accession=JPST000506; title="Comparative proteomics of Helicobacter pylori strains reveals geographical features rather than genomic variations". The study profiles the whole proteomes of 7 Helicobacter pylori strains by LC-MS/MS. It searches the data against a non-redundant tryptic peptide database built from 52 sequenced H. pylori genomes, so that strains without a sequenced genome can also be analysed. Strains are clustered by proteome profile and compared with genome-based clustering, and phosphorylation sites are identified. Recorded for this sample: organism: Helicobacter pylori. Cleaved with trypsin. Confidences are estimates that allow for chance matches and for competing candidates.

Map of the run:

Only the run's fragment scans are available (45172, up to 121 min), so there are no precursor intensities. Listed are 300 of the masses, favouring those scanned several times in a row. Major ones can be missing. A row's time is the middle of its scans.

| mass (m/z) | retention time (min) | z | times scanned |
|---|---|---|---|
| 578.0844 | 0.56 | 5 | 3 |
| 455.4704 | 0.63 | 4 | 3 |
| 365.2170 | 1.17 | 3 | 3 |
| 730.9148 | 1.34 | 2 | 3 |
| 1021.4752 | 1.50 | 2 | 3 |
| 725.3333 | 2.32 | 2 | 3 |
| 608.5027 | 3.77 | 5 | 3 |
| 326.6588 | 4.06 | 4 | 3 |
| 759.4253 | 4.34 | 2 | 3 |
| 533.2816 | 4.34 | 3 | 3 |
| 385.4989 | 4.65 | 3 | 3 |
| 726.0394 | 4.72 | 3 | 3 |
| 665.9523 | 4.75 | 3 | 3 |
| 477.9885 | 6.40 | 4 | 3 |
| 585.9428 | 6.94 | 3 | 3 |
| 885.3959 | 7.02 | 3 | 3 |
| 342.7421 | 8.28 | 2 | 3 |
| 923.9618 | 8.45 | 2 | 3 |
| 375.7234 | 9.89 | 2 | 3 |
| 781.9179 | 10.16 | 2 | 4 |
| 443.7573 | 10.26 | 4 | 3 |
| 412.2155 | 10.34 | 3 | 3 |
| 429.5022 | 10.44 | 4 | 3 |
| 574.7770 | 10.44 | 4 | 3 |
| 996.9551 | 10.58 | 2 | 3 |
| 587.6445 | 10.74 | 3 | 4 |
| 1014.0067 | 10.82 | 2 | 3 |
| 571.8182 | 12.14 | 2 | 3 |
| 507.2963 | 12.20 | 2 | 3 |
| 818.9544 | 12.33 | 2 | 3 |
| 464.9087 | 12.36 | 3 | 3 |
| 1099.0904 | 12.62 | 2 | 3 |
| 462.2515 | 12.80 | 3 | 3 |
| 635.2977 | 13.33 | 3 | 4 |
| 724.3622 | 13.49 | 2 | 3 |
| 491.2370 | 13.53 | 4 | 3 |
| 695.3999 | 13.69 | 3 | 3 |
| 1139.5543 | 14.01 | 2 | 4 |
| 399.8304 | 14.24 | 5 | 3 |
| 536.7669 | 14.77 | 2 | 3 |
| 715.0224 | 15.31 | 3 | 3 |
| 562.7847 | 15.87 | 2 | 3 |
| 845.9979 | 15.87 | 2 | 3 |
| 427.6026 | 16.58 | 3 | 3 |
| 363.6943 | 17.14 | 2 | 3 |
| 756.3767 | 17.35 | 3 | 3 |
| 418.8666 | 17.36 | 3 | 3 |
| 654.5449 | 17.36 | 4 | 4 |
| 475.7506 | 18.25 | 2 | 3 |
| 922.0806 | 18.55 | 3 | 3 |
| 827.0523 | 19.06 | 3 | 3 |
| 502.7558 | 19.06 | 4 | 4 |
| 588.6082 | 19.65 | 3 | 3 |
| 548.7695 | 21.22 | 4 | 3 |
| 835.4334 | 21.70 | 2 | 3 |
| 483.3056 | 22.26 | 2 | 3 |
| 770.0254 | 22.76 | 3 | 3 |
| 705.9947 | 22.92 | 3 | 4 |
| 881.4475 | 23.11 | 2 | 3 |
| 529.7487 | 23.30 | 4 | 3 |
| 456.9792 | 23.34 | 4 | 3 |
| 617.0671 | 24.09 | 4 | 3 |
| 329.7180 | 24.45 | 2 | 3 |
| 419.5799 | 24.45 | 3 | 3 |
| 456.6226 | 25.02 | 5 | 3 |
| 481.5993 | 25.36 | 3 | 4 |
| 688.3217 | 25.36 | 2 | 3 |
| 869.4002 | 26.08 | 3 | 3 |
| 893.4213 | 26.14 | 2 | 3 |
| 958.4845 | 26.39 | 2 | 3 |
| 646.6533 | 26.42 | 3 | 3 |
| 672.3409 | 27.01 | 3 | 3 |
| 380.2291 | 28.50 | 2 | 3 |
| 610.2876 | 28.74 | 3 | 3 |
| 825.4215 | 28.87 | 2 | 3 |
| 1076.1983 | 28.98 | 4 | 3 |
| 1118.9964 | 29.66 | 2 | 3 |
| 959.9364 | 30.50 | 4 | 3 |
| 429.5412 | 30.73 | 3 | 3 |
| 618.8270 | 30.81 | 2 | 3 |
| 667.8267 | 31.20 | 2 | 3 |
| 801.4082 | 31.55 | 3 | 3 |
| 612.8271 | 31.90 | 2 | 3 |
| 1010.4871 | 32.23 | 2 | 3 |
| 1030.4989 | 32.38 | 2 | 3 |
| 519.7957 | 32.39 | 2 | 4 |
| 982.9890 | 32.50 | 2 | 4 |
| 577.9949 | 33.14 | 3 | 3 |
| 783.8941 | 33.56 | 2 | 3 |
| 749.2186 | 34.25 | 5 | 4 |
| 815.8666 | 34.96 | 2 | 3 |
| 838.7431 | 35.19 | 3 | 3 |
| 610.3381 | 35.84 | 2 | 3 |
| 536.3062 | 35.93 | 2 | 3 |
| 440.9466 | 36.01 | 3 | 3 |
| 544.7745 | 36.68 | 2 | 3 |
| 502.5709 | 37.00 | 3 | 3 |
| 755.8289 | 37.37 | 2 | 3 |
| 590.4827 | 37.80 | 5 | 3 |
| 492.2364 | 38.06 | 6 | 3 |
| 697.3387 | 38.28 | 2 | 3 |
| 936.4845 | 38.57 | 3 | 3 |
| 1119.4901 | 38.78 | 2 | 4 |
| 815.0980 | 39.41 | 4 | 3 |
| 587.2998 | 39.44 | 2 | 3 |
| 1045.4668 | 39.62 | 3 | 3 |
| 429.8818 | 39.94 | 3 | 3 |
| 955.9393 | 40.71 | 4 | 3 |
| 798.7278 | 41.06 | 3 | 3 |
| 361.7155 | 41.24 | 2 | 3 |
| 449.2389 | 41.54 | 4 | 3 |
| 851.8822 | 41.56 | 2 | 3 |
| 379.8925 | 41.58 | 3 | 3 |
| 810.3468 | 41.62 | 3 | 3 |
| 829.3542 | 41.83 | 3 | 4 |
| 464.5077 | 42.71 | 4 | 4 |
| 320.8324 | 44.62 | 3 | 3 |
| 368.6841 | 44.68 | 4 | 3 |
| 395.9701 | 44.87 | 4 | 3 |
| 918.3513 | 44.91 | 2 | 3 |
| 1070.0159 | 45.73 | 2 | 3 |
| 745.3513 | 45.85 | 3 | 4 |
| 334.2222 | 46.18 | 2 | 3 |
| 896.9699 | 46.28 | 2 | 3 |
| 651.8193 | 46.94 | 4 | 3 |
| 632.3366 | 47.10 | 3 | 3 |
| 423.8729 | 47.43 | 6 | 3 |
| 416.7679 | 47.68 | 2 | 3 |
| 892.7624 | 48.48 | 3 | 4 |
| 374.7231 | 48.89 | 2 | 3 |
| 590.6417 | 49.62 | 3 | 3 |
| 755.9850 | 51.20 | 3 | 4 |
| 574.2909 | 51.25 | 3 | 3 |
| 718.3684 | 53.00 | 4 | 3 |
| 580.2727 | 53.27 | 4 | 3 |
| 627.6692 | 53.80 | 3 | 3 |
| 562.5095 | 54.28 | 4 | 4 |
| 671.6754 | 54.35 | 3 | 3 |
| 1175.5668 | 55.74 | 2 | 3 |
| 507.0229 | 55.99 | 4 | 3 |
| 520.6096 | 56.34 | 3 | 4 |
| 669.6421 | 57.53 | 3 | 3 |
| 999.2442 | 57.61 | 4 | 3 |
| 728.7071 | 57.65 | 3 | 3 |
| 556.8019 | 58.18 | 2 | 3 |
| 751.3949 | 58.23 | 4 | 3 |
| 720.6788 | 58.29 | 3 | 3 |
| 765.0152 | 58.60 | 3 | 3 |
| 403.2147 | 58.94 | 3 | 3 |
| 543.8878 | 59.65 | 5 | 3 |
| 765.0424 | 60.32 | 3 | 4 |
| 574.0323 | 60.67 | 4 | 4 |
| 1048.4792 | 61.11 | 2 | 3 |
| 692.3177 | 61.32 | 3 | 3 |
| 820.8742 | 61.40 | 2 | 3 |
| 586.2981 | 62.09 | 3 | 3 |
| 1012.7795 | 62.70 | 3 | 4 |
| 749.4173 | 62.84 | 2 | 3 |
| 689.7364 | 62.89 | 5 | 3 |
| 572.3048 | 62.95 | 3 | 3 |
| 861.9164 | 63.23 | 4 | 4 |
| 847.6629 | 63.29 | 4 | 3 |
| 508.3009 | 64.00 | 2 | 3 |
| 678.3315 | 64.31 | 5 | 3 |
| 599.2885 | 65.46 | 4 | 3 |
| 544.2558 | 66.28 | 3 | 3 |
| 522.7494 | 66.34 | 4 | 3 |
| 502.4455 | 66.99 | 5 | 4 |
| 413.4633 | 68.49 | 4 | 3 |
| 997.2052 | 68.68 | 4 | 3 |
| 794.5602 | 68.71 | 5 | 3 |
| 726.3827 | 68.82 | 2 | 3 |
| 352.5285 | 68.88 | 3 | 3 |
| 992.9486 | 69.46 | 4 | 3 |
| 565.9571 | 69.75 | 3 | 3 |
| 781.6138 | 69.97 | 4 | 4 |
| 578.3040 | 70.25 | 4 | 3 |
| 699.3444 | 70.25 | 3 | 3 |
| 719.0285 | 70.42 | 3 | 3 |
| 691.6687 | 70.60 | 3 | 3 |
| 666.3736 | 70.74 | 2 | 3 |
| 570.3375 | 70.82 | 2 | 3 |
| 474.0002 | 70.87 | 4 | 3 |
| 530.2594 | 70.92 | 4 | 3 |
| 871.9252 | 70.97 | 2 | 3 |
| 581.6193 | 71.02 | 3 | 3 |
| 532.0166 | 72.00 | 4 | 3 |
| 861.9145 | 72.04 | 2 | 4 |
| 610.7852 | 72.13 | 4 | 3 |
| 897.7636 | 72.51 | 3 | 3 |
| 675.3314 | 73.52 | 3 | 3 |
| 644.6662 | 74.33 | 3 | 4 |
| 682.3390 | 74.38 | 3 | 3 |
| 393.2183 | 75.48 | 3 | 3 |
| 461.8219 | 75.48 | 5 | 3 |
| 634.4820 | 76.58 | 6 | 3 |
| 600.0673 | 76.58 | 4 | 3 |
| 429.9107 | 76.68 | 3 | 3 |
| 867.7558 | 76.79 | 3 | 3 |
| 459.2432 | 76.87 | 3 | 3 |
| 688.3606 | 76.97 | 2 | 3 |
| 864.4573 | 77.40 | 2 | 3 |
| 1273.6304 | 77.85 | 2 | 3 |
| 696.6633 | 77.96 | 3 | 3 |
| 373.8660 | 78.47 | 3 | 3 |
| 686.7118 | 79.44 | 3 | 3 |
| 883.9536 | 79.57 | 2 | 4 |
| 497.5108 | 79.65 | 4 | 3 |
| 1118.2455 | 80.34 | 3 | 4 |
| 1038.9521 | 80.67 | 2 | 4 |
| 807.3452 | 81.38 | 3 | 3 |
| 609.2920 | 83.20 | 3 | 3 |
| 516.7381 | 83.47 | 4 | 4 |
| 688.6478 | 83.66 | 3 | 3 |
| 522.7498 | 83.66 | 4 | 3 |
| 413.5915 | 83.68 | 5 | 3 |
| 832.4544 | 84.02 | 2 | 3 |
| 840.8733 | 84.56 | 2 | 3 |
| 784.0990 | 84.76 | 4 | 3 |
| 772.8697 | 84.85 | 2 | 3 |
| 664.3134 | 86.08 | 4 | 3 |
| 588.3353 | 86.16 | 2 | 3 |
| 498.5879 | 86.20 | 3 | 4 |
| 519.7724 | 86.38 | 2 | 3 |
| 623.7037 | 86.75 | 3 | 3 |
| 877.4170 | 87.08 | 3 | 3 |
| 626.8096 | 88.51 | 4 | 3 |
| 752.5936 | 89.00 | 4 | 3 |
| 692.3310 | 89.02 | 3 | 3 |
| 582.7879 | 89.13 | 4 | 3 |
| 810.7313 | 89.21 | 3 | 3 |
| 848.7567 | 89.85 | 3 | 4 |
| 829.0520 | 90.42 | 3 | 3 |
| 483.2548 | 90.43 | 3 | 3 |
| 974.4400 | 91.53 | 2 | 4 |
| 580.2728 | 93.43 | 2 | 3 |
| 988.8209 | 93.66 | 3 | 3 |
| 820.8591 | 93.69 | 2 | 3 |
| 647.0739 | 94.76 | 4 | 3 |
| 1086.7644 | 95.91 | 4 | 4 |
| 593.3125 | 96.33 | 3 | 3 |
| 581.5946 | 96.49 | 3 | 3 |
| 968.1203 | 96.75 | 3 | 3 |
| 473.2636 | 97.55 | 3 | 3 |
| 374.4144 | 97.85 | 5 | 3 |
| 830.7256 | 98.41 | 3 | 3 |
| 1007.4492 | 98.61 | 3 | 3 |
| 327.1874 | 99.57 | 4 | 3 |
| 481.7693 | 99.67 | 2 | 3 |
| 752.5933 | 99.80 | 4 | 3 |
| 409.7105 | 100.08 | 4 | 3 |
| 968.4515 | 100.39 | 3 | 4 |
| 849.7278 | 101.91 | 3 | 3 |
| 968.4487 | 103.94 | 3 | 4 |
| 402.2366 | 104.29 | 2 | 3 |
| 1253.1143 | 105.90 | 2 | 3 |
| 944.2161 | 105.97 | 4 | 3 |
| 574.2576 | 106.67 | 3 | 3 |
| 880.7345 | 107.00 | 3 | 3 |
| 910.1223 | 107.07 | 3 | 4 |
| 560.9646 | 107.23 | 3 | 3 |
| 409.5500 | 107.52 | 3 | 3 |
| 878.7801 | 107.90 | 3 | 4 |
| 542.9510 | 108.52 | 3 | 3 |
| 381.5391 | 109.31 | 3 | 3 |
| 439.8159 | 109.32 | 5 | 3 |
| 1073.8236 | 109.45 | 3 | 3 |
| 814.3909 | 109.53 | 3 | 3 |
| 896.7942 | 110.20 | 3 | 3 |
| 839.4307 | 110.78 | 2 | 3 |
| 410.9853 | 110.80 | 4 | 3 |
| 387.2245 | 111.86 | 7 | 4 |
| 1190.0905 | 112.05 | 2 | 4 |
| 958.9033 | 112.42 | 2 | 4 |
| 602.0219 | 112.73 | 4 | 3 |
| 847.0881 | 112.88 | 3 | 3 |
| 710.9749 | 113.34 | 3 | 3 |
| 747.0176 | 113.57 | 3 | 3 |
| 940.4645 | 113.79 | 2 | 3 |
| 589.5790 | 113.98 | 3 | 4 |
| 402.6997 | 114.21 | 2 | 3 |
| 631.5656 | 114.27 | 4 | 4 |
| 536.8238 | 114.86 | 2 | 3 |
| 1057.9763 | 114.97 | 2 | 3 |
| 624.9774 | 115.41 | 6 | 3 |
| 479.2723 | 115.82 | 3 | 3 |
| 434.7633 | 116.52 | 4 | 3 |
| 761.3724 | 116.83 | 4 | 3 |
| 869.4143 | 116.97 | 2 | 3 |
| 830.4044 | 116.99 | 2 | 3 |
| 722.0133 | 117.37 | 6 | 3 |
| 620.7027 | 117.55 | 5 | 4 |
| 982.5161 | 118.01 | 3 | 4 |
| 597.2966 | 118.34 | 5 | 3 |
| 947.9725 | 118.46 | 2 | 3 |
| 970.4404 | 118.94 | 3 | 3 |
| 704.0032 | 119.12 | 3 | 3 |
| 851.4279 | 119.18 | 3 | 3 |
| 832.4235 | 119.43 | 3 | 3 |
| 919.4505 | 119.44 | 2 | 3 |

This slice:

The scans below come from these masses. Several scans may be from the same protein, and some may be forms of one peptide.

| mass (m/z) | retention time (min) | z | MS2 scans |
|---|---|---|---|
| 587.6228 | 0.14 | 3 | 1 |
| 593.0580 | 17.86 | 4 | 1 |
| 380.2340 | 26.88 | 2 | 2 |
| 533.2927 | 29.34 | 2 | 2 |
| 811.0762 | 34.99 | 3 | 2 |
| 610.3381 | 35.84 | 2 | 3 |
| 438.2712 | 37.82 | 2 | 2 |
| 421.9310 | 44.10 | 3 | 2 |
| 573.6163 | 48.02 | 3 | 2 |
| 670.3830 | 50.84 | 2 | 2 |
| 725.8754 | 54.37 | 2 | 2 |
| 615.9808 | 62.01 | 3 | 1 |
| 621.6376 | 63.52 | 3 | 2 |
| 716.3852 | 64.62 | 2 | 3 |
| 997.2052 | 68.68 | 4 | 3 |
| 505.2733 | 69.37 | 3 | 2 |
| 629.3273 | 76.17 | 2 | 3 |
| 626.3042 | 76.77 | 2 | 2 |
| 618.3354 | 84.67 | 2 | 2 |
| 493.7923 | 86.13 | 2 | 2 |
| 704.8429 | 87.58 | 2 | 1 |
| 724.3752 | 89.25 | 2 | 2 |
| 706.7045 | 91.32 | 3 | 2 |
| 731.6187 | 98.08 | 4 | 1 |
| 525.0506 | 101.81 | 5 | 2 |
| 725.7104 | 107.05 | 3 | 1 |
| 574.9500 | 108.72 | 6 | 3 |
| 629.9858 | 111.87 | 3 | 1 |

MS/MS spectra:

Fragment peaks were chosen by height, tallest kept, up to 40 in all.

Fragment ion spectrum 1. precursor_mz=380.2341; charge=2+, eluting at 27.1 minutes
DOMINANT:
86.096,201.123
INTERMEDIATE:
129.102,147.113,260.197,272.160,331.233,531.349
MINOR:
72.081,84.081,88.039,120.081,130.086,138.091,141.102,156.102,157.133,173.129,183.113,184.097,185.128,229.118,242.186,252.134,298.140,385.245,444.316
Call: DLSLALK
P(correct): 95%
Protein: Flagellar motor switch protein FliG (fliG, O25119)
Identified fragments:
- 84.081: immonium K-NH3
- 86.096: immonium L/I
- 88.039: a_1
- 129.102: y_1-H2O
- 130.086: y_1-NH3
- 147.113: y_1
- 157.133: int LA-CO
- 185.128: int LA
- 201.123: a_2
- 229.118: b_2
- 242.186: y_2-H2O
- 260.197: y_2
- 272.160: int SLA
- 298.140: b_3-H2O
- 331.233: y_3
- 385.245: int LSLA
- 444.316: y_4
- 531.349: y_5

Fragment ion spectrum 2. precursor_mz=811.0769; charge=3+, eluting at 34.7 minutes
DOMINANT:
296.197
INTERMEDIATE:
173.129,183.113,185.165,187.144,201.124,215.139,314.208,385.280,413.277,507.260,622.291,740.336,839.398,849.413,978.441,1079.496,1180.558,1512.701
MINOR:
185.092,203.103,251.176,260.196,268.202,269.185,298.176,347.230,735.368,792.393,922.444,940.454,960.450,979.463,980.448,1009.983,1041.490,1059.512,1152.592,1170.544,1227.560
Call: VTIVPENRNEVTTEGGLDC(+57.02)SLK
P(correct): 99%
Protein: Pyridoxine 5'-phosphate synthase (pdxJ, Q9ZJ29)
Identified fragments:
- 173.129: a_2
- 183.113: b_2-H2O
- 185.092: int TT-H2O
- 187.144: int TI-CO
- 201.124: b_2
- 203.103: int TT
- 215.139: int TI
- 260.196: y_2
- 296.197: b_3-H2O
- 314.208: b_3
- 347.230: y_3
- 385.280: a_4
- 413.277: b_4
- 507.260: y_4
- 622.291: y_5
- 735.368: y_6
- 740.336: int PENRNE
- 792.393: y_7
- 849.413: y_8
- 960.450: y_9-H2O
- 978.441: y_9
- 1009.983: y_18++
- 1059.512: y_19++
- 1079.496: y_10
- 1152.592: b_10
- 1180.558: y_11

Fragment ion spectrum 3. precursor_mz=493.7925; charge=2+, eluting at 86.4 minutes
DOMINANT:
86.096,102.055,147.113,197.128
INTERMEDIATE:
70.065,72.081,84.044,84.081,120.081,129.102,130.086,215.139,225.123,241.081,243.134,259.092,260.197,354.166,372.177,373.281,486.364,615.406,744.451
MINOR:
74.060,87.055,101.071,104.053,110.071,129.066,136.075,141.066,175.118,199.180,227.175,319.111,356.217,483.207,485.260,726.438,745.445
Call: ELEELLLK
P(correct): 98%
Protein: Porphobilinogen deaminase (hemC, A0AAD1G4J4)
Identified fragments:
- 84.044: immonium E-H2O
- 84.081: immonium K-NH3
- 86.096: immonium L/I
- 102.055: a_1
- 129.102: y_1-H2O
- 130.086: y_1-NH3
- 147.113: y_1
- 199.180: int LL-CO
- 215.139: a_2
- 225.123: b_2-H2O
- 227.175: int LL
- 241.081: int EE-H2O
- 243.134: b_2
- 259.092: int EE
- 260.197: y_2
- 354.166: b_3-H2O
- 356.217: int ELL
- 372.177: b_3
- 373.281: y_3
- 483.207: b_4-H2O
- 485.260: int LEEL
- 486.364: y_4
- 615.406: y_5
- 726.438: y_6-H2O
- 744.451: y_6
- 745.445: y_6 isotope

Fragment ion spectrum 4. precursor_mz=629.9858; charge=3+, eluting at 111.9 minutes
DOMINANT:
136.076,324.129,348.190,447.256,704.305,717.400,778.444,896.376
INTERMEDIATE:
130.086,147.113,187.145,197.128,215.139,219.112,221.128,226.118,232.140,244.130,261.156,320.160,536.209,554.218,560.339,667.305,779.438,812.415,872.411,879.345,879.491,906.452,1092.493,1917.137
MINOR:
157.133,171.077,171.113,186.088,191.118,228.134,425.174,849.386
Call: (+57.02)-EHTEINDLTFAIVSNK
P(correct): 40%
Alternative assignments: EH(+57.02)TEINDLTFAIVSNK [25%]; E(+57.02)HTEINDLTFAIVSNK [5%]
Positional isomers that this scan does not fully resolve.
Protein: a variant or close relative of Non-peptidase homolog YmxG (ymxG, O25371), if the peptide is right
Identified fragments under the best match:
- 130.086: y_1-NH3
- 147.113: y_1
- 187.145: int LT-CO
- 191.118: int FA-CO
- 197.128: int LT-H2O
- 215.139: int LT
- 219.112: int FA
- 228.134: int IN
- 244.130: y_2-NH3
- 261.156: y_2
- 320.160: int TFA
- 324.129: b_2
- 348.190: y_3
- 425.174: b_3
- 447.256: y_4
- 536.209: b_4-H2O
- 554.218: b_4
- 560.339: y_5
- 667.305: b_5
- 778.444: y_7
- 779.438: y_7 isotope
- 879.345: b_7-NH3
- 879.491: y_8
- 896.376: b_7
- 1092.493: b_9-H2O

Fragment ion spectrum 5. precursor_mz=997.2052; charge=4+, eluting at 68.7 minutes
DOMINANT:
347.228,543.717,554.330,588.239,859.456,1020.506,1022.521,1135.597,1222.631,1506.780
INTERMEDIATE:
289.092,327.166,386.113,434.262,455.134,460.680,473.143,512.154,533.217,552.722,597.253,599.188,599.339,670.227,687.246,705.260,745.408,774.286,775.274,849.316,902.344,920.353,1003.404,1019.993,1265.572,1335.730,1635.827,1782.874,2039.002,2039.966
Call: no confident match

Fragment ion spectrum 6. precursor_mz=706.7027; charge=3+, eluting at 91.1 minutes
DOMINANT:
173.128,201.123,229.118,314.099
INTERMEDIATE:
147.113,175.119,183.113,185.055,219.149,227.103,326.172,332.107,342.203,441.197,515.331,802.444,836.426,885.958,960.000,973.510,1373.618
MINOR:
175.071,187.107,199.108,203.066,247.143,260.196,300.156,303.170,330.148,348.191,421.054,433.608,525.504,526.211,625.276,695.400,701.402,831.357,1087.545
Call: SIFVEANRLDGNTGENLIR
P(correct): 90%
Protein: Small ribosomal subunit protein uS4 (rpsD, Q9ZJT4)
Identified fragments:
- 173.128: a_2
- 175.119: y_1
- 183.113: b_2-H2O
- 201.123: b_2
- 219.149: int FV-CO
- 229.118: int VE
- 247.143: int FV
- 300.156: int VEA
- 348.191: b_3
- 515.331: y_4
- 701.402: y_6
- 802.444: y_7
- 836.426: y_15++
- 885.958: y_16++
- 973.510: y_9

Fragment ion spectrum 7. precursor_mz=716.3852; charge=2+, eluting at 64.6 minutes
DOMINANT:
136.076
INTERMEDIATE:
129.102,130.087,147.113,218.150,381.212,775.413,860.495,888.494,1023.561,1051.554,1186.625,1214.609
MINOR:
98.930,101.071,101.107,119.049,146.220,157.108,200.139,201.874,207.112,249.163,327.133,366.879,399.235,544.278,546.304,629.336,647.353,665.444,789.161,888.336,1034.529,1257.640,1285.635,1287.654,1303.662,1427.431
Call: RLEFTQLYYAK
P(correct): 99%
Protein: Small ribosomal subunit protein uS8 (rpsH, P66621)
Identified fragments:
- 101.071: immonium Q
- 101.107: immonium K
- 129.102: y_1-H2O
- 130.087: y_1-NH3
- 136.076: immonium Y
- 147.113: y_1
- 200.139: y_2-H2O
- 218.150: y_2
- 327.133: int YY
- 381.212: y_3
- 399.235: b_3
- 544.278: y_4
- 546.304: b_4
- 629.336: b_5-H2O
- 647.353: b_5
- 775.413: b_6
- 860.495: a_7
- 888.494: b_7
- 1023.561: a_8
- 1034.529: b_8-NH3
- 1051.554: b_8
- 1186.625: a_9
- 1214.609: b_9
- 1257.640: y_10-H2O

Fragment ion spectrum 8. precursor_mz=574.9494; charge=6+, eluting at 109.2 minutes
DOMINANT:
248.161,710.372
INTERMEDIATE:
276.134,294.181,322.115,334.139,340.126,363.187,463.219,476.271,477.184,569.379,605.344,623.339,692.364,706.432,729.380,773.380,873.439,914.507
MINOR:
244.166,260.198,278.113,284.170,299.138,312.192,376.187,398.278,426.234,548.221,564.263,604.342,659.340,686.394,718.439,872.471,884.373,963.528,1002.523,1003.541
Call: not identified

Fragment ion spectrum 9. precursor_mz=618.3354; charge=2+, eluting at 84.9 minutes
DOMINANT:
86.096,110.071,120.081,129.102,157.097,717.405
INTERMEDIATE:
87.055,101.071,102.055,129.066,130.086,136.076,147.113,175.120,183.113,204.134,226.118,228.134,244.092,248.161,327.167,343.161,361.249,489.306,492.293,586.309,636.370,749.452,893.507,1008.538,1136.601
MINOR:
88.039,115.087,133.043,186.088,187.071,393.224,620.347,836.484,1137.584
Call: none found

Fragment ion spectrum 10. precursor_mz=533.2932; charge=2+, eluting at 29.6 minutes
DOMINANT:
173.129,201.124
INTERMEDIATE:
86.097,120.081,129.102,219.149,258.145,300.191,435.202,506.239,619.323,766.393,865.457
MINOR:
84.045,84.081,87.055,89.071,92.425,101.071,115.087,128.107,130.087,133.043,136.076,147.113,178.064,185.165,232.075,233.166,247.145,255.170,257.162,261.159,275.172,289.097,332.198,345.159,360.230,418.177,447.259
Call: SLVFIAC(+57.02)QK
P(correct): 99%
Protein: Lon protease (lon, P55995)
Identified fragments:
- 84.045: immonium Q-NH3
- 84.081: immonium K-NH3
- 86.097: immonium L/I
- 101.071: immonium Q
- 120.081: immonium F
- 129.102: y_1-H2O
- 130.087: y_1-NH3
- 133.043: immonium C(cam)
- 147.113: y_1
- 173.129: a_2
- 201.124: b_2
- 219.149: int VF-CO
- 232.075: int AC(+57.02)
- 233.166: int FI-CO
- 247.145: int VF
- 257.162: y_2-H2O
- 258.145: y_2-NH3
- 261.159: int FI
- 275.172: y_2
- 289.097: int C(+57.02)Q
- 300.191: b_3
- 332.198: int FIA
- 345.159: int IAC(+57.02)
- 360.230: int LVF
- 418.177: y_3-NH3
- 435.202: y_3
- 447.259: b_4
- 506.239: y_4
- 619.323: y_5
- 766.393: y_6
- 865.457: y_7

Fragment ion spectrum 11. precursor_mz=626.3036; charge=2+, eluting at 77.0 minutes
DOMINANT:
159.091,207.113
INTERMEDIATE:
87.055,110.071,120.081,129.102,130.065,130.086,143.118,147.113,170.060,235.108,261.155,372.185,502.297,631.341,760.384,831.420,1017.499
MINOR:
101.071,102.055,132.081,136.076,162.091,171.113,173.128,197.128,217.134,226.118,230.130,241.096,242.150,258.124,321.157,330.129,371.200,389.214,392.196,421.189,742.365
Call: SFWAEELQNK
P(correct): 99%
Protein: Flagellin deglycosylation protein (HK440_04875, A0AAE7AQX0)
Identified fragments:
- 87.055: immonium N
- 101.071: immonium Q
- 102.055: immonium E
- 120.081: immonium F
- 129.102: y_1-H2O
- 130.086: y_1-NH3
- 147.113: y_1
- 159.091: immonium W
- 207.113: a_2
- 230.130: int WA-CO
- 235.108: b_2
- 242.150: int LQ
- 258.124: int WA
- 261.155: y_2
- 330.129: int AEE
- 371.200: y_3-H2O
- 372.185: y_3-NH3
- 389.214: y_3
- 421.189: b_3
- 502.297: y_4
- 631.341: y_5
- 760.384: y_6
- 831.420: y_7
- 1017.499: y_8

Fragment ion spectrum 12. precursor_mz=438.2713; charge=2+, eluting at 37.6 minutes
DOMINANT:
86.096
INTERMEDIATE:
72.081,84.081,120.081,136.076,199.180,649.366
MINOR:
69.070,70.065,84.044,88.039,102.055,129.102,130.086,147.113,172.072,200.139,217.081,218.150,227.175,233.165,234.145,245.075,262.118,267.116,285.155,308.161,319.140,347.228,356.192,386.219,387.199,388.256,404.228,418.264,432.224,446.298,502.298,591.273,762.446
Call: LLFNGIAK
P(correct): 99%
Protein: Lon protease (lon, P55995)
Identified fragments:
- 84.081: immonium K-NH3
- 86.096: immonium L/I
- 120.081: immonium F
- 129.102: y_1-H2O
- 130.086: y_1-NH3
- 147.113: y_1
- 172.072: int NG
- 199.180: a_2
- 200.139: y_2-H2O
- 218.150: y_2
- 227.175: b_2
- 262.118: int FN
- 285.155: int NGI
- 319.140: int FNG
- 356.192: int NGIA
- 388.256: y_4
- 432.224: int LFNG
- 502.298: y_5
- 649.366: y_6
- 762.446: y_7

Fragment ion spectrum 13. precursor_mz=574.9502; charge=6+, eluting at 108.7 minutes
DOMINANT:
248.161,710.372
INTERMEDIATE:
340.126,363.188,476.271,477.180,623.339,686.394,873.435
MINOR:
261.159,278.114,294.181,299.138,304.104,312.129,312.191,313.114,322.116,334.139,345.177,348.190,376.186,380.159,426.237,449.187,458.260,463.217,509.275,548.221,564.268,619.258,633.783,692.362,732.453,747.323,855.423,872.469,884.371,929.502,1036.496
Call: none found

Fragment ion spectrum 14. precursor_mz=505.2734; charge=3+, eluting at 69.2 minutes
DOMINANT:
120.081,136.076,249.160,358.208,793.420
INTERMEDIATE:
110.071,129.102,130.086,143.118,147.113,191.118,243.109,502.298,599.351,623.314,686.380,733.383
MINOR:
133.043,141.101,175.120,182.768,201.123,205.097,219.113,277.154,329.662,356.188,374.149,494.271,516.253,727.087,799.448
Call: MNQVELLSPAGNLK
P(correct): 90%
Protein: tRNA hydroxylation protein P (trhP, P56113)
Identified fragments:
- 129.102: y_1-H2O
- 130.086: y_1-NH3
- 147.113: y_1
- 374.149: b_3
- 502.298: y_5
- 599.351: y_6
- 686.380: y_7

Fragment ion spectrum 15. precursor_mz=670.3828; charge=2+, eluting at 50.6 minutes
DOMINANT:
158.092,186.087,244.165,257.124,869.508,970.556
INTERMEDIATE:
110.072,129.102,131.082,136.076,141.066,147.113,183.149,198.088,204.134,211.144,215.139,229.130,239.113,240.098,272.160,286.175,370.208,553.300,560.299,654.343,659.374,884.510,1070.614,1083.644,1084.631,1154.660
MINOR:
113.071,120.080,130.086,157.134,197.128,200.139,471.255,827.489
Call: NAAITPIVNEIGK
P(correct): 99%
Protein: tRNA hydroxylation protein P (trhP, P56113)
Identified fragments:
- 129.102: y_1-H2O
- 130.086: y_1-NH3
- 147.113: y_1
- 158.092: a_2
- 183.149: int PI-CO
- 186.087: b_2
- 197.128: int IT-H2O
- 204.134: y_2
- 211.144: int PI
- 215.139: int IT
- 229.130: a_3
- 239.113: b_3-H2O
- 240.098: b_3-NH3
- 257.124: b_3
- 286.175: int AIT
- 370.208: b_4
- 471.255: b_5
- 553.300: int PIVNE
- 560.299: y_5
- 659.374: y_6
- 869.508: y_8
- 970.556: y_9
- 1083.644: y_10
- 1084.631: y_10 isotope

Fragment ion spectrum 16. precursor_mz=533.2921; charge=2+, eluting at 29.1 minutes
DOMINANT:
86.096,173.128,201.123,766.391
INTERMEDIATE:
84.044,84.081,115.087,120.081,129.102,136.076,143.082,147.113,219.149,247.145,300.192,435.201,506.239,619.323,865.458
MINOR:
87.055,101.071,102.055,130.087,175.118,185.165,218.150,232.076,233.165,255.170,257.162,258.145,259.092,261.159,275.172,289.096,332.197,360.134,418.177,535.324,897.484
The same precursor as scan 10. Shared peaks include that scan's b_3, y_1, y_2, y_3, y_4, y_5, y_6 and y_7.
Call: SLVFIAC(+57.02)QK
P(correct): 99%
Protein: Lon protease (lon, P55995)
Identified fragments:
- 84.044: immonium Q-NH3
- 84.081: immonium K-NH3
- 86.096: immonium L/I
- 101.071: immonium Q
- 120.081: immonium F
- 129.102: y_1-H2O
- 130.087: y_1-NH3
- 147.113: y_1
- 173.128: a_2
- 201.123: b_2
- 219.149: int VF-CO
- 232.076: int AC(+57.02)
- 233.165: int FI-CO
- 247.145: int VF
- 257.162: y_2-H2O
- 258.145: y_2-NH3
- 261.159: int FI
- 275.172: y_2
- 289.096: int C(+57.02)Q
- 300.192: b_3
- 332.197: int FIA
- 360.134: int AC(+57.02)Q
- 418.177: y_3-NH3
- 435.201: y_3
- 506.239: y_4
- 619.323: y_5
- 766.391: y_6
- 865.458: y_7

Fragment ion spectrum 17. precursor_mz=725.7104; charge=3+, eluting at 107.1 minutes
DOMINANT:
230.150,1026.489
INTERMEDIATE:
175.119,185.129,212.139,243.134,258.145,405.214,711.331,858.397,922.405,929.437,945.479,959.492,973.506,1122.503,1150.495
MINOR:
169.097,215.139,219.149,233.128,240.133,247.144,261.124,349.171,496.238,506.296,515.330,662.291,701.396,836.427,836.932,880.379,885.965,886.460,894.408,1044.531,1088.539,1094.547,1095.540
Call: (+57.02)-SIFVEANRLDGNTGENLIR
P(correct): 35%
Protein: Small ribosomal subunit protein uS4 (rpsD, Q9ZJT4), if the peptide is right
Identified fragments:
- 175.119: y_1
- 219.149: int FV-CO
- 230.150: a_2
- 240.133: b_2-H2O
- 247.144: int FV
- 258.145: b_2
- 405.214: b_3
- 515.330: y_4
- 701.396: y_6
- 836.427: y_15++
- 836.932: y_15++ isotope
- 885.965: y_16++
- 886.460: y_16++ isotope
- 959.492: y_17++
- 973.506: y_9
- 1088.539: y_10

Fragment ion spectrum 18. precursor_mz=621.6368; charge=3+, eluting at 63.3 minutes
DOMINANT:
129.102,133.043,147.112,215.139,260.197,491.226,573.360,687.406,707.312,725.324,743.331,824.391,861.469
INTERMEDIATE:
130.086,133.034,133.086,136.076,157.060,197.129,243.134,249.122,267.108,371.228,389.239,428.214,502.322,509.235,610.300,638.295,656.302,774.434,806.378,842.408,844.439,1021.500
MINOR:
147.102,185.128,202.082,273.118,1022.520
Call: ELEHFSVC(+57.02)SSNALEIK
P(correct): 99%
Protein: RelA/SpoT family protein (HG562_03060, A0AAE7TS72)
Identified fragments:
- 129.102: y_1-H2O
- 130.086: y_1-NH3
- 133.043: immonium C(cam)
- 147.112: y_1
- 185.128: int AL
- 202.082: int SN
- 215.139: a_2
- 243.134: b_2
- 260.197: y_2
- 267.108: int EH
- 273.118: int SNA
- 371.228: y_3-H2O
- 389.239: y_3
- 428.214: int NALE
- 491.226: b_4-H2O
- 502.322: y_4
- 509.235: b_4
- 573.360: y_5
- 638.295: b_5-H2O
- 656.302: b_5
- 687.406: y_6
- 725.324: b_6-H2O
- 743.331: b_6
- 774.434: y_7
- 824.391: b_7-H2O
- 842.408: b_7
- 844.439: y_8-NH3
- 861.469: y_8
- 1021.500: y_9
- 1022.520: y_9 isotope

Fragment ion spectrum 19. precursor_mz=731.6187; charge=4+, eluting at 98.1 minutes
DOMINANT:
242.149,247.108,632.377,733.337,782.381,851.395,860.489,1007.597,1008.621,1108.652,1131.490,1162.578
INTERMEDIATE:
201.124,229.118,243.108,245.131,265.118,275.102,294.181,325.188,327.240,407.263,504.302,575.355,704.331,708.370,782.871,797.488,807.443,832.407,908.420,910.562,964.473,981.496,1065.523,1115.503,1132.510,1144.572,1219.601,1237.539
Call: SNRHNQH(+57.02)TVEFGVVVPTIYNTYYK
P(correct): 15%
Alternative assignments: SNRH(+57.02)NQHTVEFGVVVPTIYNTYYK [15%]
Positional isomers that this scan does not fully resolve.
Protein: Adhesin (alpA, A0PAR6), if the peptide is right
Identified fragments under the best match:
- 704.331: b_11++
- 782.381: b_13++
- 782.871: b_13++ isotope
- 851.395: y_6
- 964.473: y_7
- 1065.523: y_8
- 1144.572: y_9-H2O
- 1162.578: y_9

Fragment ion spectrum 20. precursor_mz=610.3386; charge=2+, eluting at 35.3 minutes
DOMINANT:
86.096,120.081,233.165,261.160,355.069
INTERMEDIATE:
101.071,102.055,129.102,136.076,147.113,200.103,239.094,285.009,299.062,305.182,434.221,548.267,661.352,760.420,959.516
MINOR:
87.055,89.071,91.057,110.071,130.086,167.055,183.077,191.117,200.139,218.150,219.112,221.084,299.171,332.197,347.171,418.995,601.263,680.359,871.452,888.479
Call: LFAQVLNEGTK
P(correct): 99%
Protein: Non-peptidase homolog YmxG (ymxG, O25371)
Identified fragments:
- 86.096: immonium L/I
- 87.055: immonium N
- 101.071: immonium Q
- 102.055: immonium E
- 120.081: immonium F
- 129.102: y_1-H2O
- 130.086: y_1-NH3
- 147.113: y_1
- 191.117: int FA-CO
- 200.103: int AQ
- 219.112: int FA
- 233.165: a_2
- 261.160: b_2
- 299.171: int AQV
- 305.182: y_3
- 332.197: b_3
- 347.171: int FAQ
- 434.221: y_4
- 548.267: y_5
- 661.352: y_6
- 760.420: y_7
- 871.452: y_8-NH3
- 888.479: y_8
- 959.516: y_9

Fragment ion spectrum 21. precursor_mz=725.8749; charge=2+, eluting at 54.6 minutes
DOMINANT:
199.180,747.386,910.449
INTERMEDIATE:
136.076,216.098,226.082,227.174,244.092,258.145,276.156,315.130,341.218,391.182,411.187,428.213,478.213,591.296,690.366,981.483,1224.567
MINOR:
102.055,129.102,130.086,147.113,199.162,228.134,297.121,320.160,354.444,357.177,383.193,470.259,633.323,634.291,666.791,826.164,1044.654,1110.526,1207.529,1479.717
Call: LINEAYGVLSDEK
P(correct): 99%
Protein: Chaperone protein DnaJ (dnaJ, A0A1Q2PQG5)
Identified fragments:
- 102.055: immonium E
- 129.102: y_1-H2O
- 130.086: y_1-NH3
- 136.076: immonium Y
- 147.113: y_1
- 199.180: a_2
- 216.098: int NE-CO
- 226.082: int NE-H2O
- 227.174: b_2
- 228.134: int IN
- 244.092: int NE
- 258.145: y_2-H2O
- 276.156: y_2
- 297.121: int NEA-H2O
- 315.130: int NEA
- 320.160: int YGV
- 341.218: b_3
- 357.177: int INE
- 391.182: y_3
- 428.213: int INEA
- 470.259: b_4
- 478.213: y_4
- 591.296: y_5
- 690.366: y_6
- 747.386: y_7
- 910.449: y_8
- 981.483: y_9
- 1110.526: y_10
- 1224.567: y_11

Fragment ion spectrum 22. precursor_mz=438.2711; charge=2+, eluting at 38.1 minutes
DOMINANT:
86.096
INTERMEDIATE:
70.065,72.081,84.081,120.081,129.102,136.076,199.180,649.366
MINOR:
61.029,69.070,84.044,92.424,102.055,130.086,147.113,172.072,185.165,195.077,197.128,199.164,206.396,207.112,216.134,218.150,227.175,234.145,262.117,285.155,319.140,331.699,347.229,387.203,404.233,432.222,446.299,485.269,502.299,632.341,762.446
Same precursor as scan 12. Shared peaks include scan 12's b_2, y_1, y_2, y_5, y_6 and y_7.
Call: LLFNGIAK
P(correct): 99%
Protein: Lon protease (lon, P55995)
Identified fragments:
- 84.081: immonium K-NH3
- 86.096: immonium L/I
- 120.081: immonium F
- 129.102: y_1-H2O
- 130.086: y_1-NH3
- 147.113: y_1
- 172.072: int NG
- 199.180: a_2
- 218.150: y_2
- 227.175: b_2
- 262.117: int FN
- 285.155: int NGI
- 319.140: int FNG
- 432.222: int LFNG
- 485.269: y_5-NH3
- 502.299: y_5
- 632.341: y_6-NH3
- 649.366: y_6
- 762.446: y_7

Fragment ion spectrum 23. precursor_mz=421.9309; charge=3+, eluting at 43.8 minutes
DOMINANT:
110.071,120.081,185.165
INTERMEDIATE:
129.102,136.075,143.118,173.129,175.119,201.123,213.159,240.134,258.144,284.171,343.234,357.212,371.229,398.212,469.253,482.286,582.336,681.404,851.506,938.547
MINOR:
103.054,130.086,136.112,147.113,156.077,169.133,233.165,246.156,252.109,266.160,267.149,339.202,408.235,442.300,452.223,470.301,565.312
Call: IVLSGIVLANHK
P(correct): 99%
Protein: Replicative DNA helicase DnaB (dnaB, O25916)
Identified fragments:
- 110.071: immonium H
- 129.102: y_1-H2O
- 130.086: y_1-NH3
- 147.113: y_1
- 173.129: int LS-CO
- 185.165: a_2
- 201.123: int LS
- 213.159: b_2
- 240.134: int LSG-H2O
- 252.109: int NH
- 258.144: int LSG
- 266.160: y_2-H2O
- 267.149: y_2-NH3
- 284.171: y_2
- 357.212: int VLSG
- 371.229: int LSGI
- 398.212: y_3
- 442.300: a_5
- 452.223: y_4-NH3
- 469.253: y_4
- 470.301: b_5
- 565.312: y_5-NH3
- 582.336: y_5
- 681.404: y_6
- 851.506: y_8
- 938.547: y_9

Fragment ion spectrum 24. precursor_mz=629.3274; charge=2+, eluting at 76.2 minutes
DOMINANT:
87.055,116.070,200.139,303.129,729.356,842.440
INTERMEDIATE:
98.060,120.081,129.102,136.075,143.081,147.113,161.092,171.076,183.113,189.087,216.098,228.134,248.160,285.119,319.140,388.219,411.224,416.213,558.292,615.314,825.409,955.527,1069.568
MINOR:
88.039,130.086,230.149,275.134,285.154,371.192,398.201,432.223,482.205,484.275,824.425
Call: STNILNGFYTK
P(correct): 99%
Protein: Adhesin (alpA, A0PAR6)
Identified fragments:
- 87.055: immonium N
- 120.081: immonium F
- 129.102: y_1-H2O
- 130.086: y_1-NH3
- 136.075: immonium Y
- 147.113: y_1
- 161.092: a_2
- 171.076: b_2-H2O
- 189.087: b_2
- 200.139: int NI-CO
- 216.098: int TN
- 228.134: int NI
- 230.149: y_2-H2O
- 248.160: y_2
- 275.134: a_3
- 285.119: b_3-H2O
- 285.154: int LNG
- 303.129: b_3
- 319.140: int NGF
- 388.219: a_4
- 398.201: b_4-H2O
- 411.224: y_3
- 416.213: b_4
- 432.223: int LNGF
- 482.205: int NGFY
- 558.292: y_4
- 615.314: y_5
- 729.356: y_6
- 824.425: y_7-H2O
- 825.409: y_7-NH3
- 842.440: y_7
- 955.527: y_8
- 1069.568: y_9

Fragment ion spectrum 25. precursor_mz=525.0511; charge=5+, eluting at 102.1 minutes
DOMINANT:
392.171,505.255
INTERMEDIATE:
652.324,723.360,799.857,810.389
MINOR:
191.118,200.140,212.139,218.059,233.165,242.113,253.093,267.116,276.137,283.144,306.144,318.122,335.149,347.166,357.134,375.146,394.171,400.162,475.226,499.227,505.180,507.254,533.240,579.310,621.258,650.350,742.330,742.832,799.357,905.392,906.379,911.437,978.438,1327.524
Call: M(+15.99)KTEDFHHVIDNNLTSAFIGC(+57.02)R
P(correct): 99%
Protein: 3-oxoacyl-[acyl-carrier-protein] reductase (A0A2Z2P3V0)
Identified fragments:
- 212.139: b_2-CH4SO
- 218.059: int GC(+57.02)
- 276.137: b_2
- 306.144: int SAF
- 318.122: y_2-NH3
- 335.149: y_2
- 375.146: y_3-NH3
- 392.171: y_3
- 400.162: int DFH
- 505.255: y_4
- 533.240: b_13+++
- 621.258: b_5
- 652.324: y_5
- 723.360: y_6
- 742.330: b_12++
- 742.832: b_12++ isotope
- 799.357: b_13++
- 799.857: b_13++ isotope
- 810.389: y_7
- 905.392: b_7
- 911.437: y_8
- 978.438: b_8-CH4SO

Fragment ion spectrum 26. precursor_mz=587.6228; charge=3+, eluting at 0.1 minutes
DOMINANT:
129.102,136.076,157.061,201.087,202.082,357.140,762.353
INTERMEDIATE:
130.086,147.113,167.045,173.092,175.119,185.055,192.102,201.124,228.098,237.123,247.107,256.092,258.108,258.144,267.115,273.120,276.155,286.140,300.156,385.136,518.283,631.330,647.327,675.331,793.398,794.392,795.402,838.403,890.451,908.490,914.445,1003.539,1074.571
Call: SNAEVADALKN(+0.98)ELEEK
P(correct): 99%
Protein: 3-oxoacyl-[acyl-carrier-protein] reductase (A0A2Z2P3V0)
Identified fragments:
- 129.102: y_1-H2O
- 130.086: y_1-NH3
- 147.113: y_1
- 173.092: int AE-CO
- 185.055: b_2-NH3
- 201.087: int AE
- 202.082: b_2
- 256.092: b_3-NH3
- 258.108: int ADA
- 258.144: y_2-H2O
- 273.120: b_3
- 276.155: y_2
- 286.140: int VAD
- 300.156: int AEV
- 385.136: b_4-NH3
- 518.283: y_4
- 647.327: y_5
- 762.353: y_6
- 890.451: y_7
- 1003.539: y_8
- 1074.571: y_9

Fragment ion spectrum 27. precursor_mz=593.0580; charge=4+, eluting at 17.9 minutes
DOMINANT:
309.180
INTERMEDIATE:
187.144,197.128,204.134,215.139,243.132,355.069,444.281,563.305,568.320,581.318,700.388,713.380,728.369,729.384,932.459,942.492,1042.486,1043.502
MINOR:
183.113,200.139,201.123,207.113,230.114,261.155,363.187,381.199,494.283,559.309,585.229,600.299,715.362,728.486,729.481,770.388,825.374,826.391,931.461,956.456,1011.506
Call: unassigned

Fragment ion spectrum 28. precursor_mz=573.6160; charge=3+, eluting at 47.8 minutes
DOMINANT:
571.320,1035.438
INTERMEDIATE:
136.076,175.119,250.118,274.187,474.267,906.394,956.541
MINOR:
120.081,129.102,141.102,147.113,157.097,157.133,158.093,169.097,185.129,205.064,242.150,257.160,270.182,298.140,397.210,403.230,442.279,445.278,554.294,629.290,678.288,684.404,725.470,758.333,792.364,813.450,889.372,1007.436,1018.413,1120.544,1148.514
Call: NYERDLDEIPAEVR
P(correct): 99%
Protein: Lon protease (lon, P55995)
Identified fragments:
- 136.076: immonium Y
- 141.102: int PA-CO
- 158.093: y_1-NH3
- 169.097: int PA
- 175.119: y_1
- 250.118: a_2
- 257.160: y_2-NH3
- 274.187: y_2
- 298.140: int PAE
- 397.210: int PAEV
- 403.230: y_3
- 474.267: y_4
- 554.294: y_5-NH3
- 571.320: y_5
- 678.288: b_5
- 684.404: y_6
- 813.450: y_7
- 889.372: b_7-NH3
- 906.394: b_7
- 1007.436: a_8
- 1018.413: b_8-NH3
- 1035.438: b_8
- 1148.514: b_9

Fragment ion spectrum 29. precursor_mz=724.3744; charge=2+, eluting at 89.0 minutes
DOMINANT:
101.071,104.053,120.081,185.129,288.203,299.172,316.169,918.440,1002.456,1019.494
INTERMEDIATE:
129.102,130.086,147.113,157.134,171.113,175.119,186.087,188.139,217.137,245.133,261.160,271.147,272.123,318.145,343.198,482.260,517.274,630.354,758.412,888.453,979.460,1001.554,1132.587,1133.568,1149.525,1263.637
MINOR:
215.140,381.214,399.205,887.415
Call: LAMLTC(+57.02)QINDLR
P(correct): 99%
Protein: Phenylalanine--tRNA ligase alpha subunit (pheS, P56146)
Identified fragments:
- 101.071: immonium Q
- 104.053: immonium M
- 157.134: a_2
- 175.119: y_1
- 185.129: b_2
- 215.140: int LT
- 217.137: int ML-CO
- 245.133: int ML
- 288.203: y_2
- 316.169: b_3
- 517.274: y_4
- 630.354: y_5
- 758.412: y_6
- 918.440: y_7
- 1002.456: y_8-NH3
- 1019.494: y_8
- 1132.587: y_9
- 1263.637: y_10

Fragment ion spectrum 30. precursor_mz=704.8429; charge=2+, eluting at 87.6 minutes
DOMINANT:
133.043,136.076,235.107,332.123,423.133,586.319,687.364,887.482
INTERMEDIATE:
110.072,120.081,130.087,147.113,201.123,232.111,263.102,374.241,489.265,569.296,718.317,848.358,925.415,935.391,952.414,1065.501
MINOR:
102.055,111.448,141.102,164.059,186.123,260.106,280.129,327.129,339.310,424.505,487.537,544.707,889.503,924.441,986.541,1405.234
Call: DFC(+57.02)VSITPDNLK
P(correct): 99%
Protein: Lon protease (lon, P55995) (or a close relative)
Identified fragments:
- 120.081: immonium F
- 130.087: y_1-NH3
- 133.043: immonium C(cam)
- 147.113: y_1
- 201.123: int SI
- 232.111: int C(+57.02)V-CO
- 235.107: a_2
- 260.106: int C(+57.02)V
- 263.102: b_2
- 327.129: int PDN
- 374.241: y_3
- 423.133: b_3
- 489.265: y_4
- 569.296: y_5-NH3
- 586.319: y_5
- 687.364: y_6
- 887.482: y_8
- 986.541: y_9

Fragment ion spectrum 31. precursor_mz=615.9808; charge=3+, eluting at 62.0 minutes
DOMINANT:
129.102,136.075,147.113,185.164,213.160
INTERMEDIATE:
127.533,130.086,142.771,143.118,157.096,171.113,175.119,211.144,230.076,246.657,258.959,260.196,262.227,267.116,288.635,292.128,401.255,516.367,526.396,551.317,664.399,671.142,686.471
Call: no reliable match

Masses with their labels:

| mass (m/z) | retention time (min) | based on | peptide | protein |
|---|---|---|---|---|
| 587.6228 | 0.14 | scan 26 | SNAEVADALKN(+0.98)ELEEK | 3-oxoacyl-[acyl-carrier-protein] reductase (A0A2Z2P3V0) |
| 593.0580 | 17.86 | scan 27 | unknown | - |
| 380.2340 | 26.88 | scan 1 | DLSLALK | fliG |
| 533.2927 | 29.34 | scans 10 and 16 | SLVFIAC(+57.02)QK | lon |
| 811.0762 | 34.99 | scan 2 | VTIVPENRNEVTTEGGLDC(+57.02)SLK | pdxJ |
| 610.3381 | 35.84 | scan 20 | LFAQVLNEGTK | ymxG |
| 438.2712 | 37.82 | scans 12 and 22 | LLFNGIAK | lon |
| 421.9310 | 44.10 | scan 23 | IVLSGIVLANHK | dnaB |
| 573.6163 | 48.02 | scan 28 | NYERDLDEIPAEVR | lon |
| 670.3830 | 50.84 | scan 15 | NAAITPIVNEIGK | trhP |
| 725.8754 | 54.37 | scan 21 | LINEAYGVLSDEK | dnaJ |
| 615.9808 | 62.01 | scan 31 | unknown | - |
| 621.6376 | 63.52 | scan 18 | ELEHFSVC(+57.02)SSNALEIK | RelA/SpoT family protein (A0AAE7TS72) |
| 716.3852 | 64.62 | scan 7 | RLEFTQLYYAK | rpsH |
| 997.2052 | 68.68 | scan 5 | unknown | - |
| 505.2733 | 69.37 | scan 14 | MNQVELLSPAGNLK | trhP |
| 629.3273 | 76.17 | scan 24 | STNILNGFYTK | alpA |
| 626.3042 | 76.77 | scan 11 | SFWAEELQNK | Flagellin deglycosylation protein (A0AAE7AQX0) |
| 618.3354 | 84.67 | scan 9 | unknown | - |
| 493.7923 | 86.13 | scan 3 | ELEELLLK | hemC |
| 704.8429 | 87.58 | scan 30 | DFC(+57.02)VSITPDNLK | lon (or a close relative) |
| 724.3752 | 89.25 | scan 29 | LAMLTC(+57.02)QINDLR | pheS |
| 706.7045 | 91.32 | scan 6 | SIFVEANRLDGNTGENLIR | rpsD |
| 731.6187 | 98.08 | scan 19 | SNRHNQH(+57.02)TVEFGVVVPTIYNTYYK (only a guess) | alpA, if the peptide is right |
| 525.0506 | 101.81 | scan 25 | M(+15.99)KTEDFHHVIDNNLTSAFIGC(+57.02)R | 3-oxoacyl-[acyl-carrier-protein] reductase (A0A2Z2P3V0) |
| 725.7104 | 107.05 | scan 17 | (+57.02)-SIFVEANRLDGNTGENLIR (only a guess) | rpsD, if the peptide is right |
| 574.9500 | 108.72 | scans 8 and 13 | unknown | - |
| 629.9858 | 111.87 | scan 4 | (+57.02)-EHTEINDLTFAIVSNK (only a guess) | a variant or close relative of ymxG, if the peptide is right |

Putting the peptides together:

- Scans 10, 12, 16, 22, 28 and 30: 4 peptides of Lon protease (lon, P55995). These scans cover residues 46-54, 86-93, 609-620 and 802-815 of its 835 residues. 1 of the peptides could also come from a close relative.
- Scans 14 and 15: 2 peptides of tRNA hydroxylation protein P (trhP, P56113). These scans cover residues 1-14 and 358-370 of its 422 residues.
- Scans 25 and 26: 2 peptides of 3-oxoacyl-[acyl-carrier-protein] reductase (A0A2Z2P3V0). These scans cover residues 38-53 and 102-123 of its 247 residues.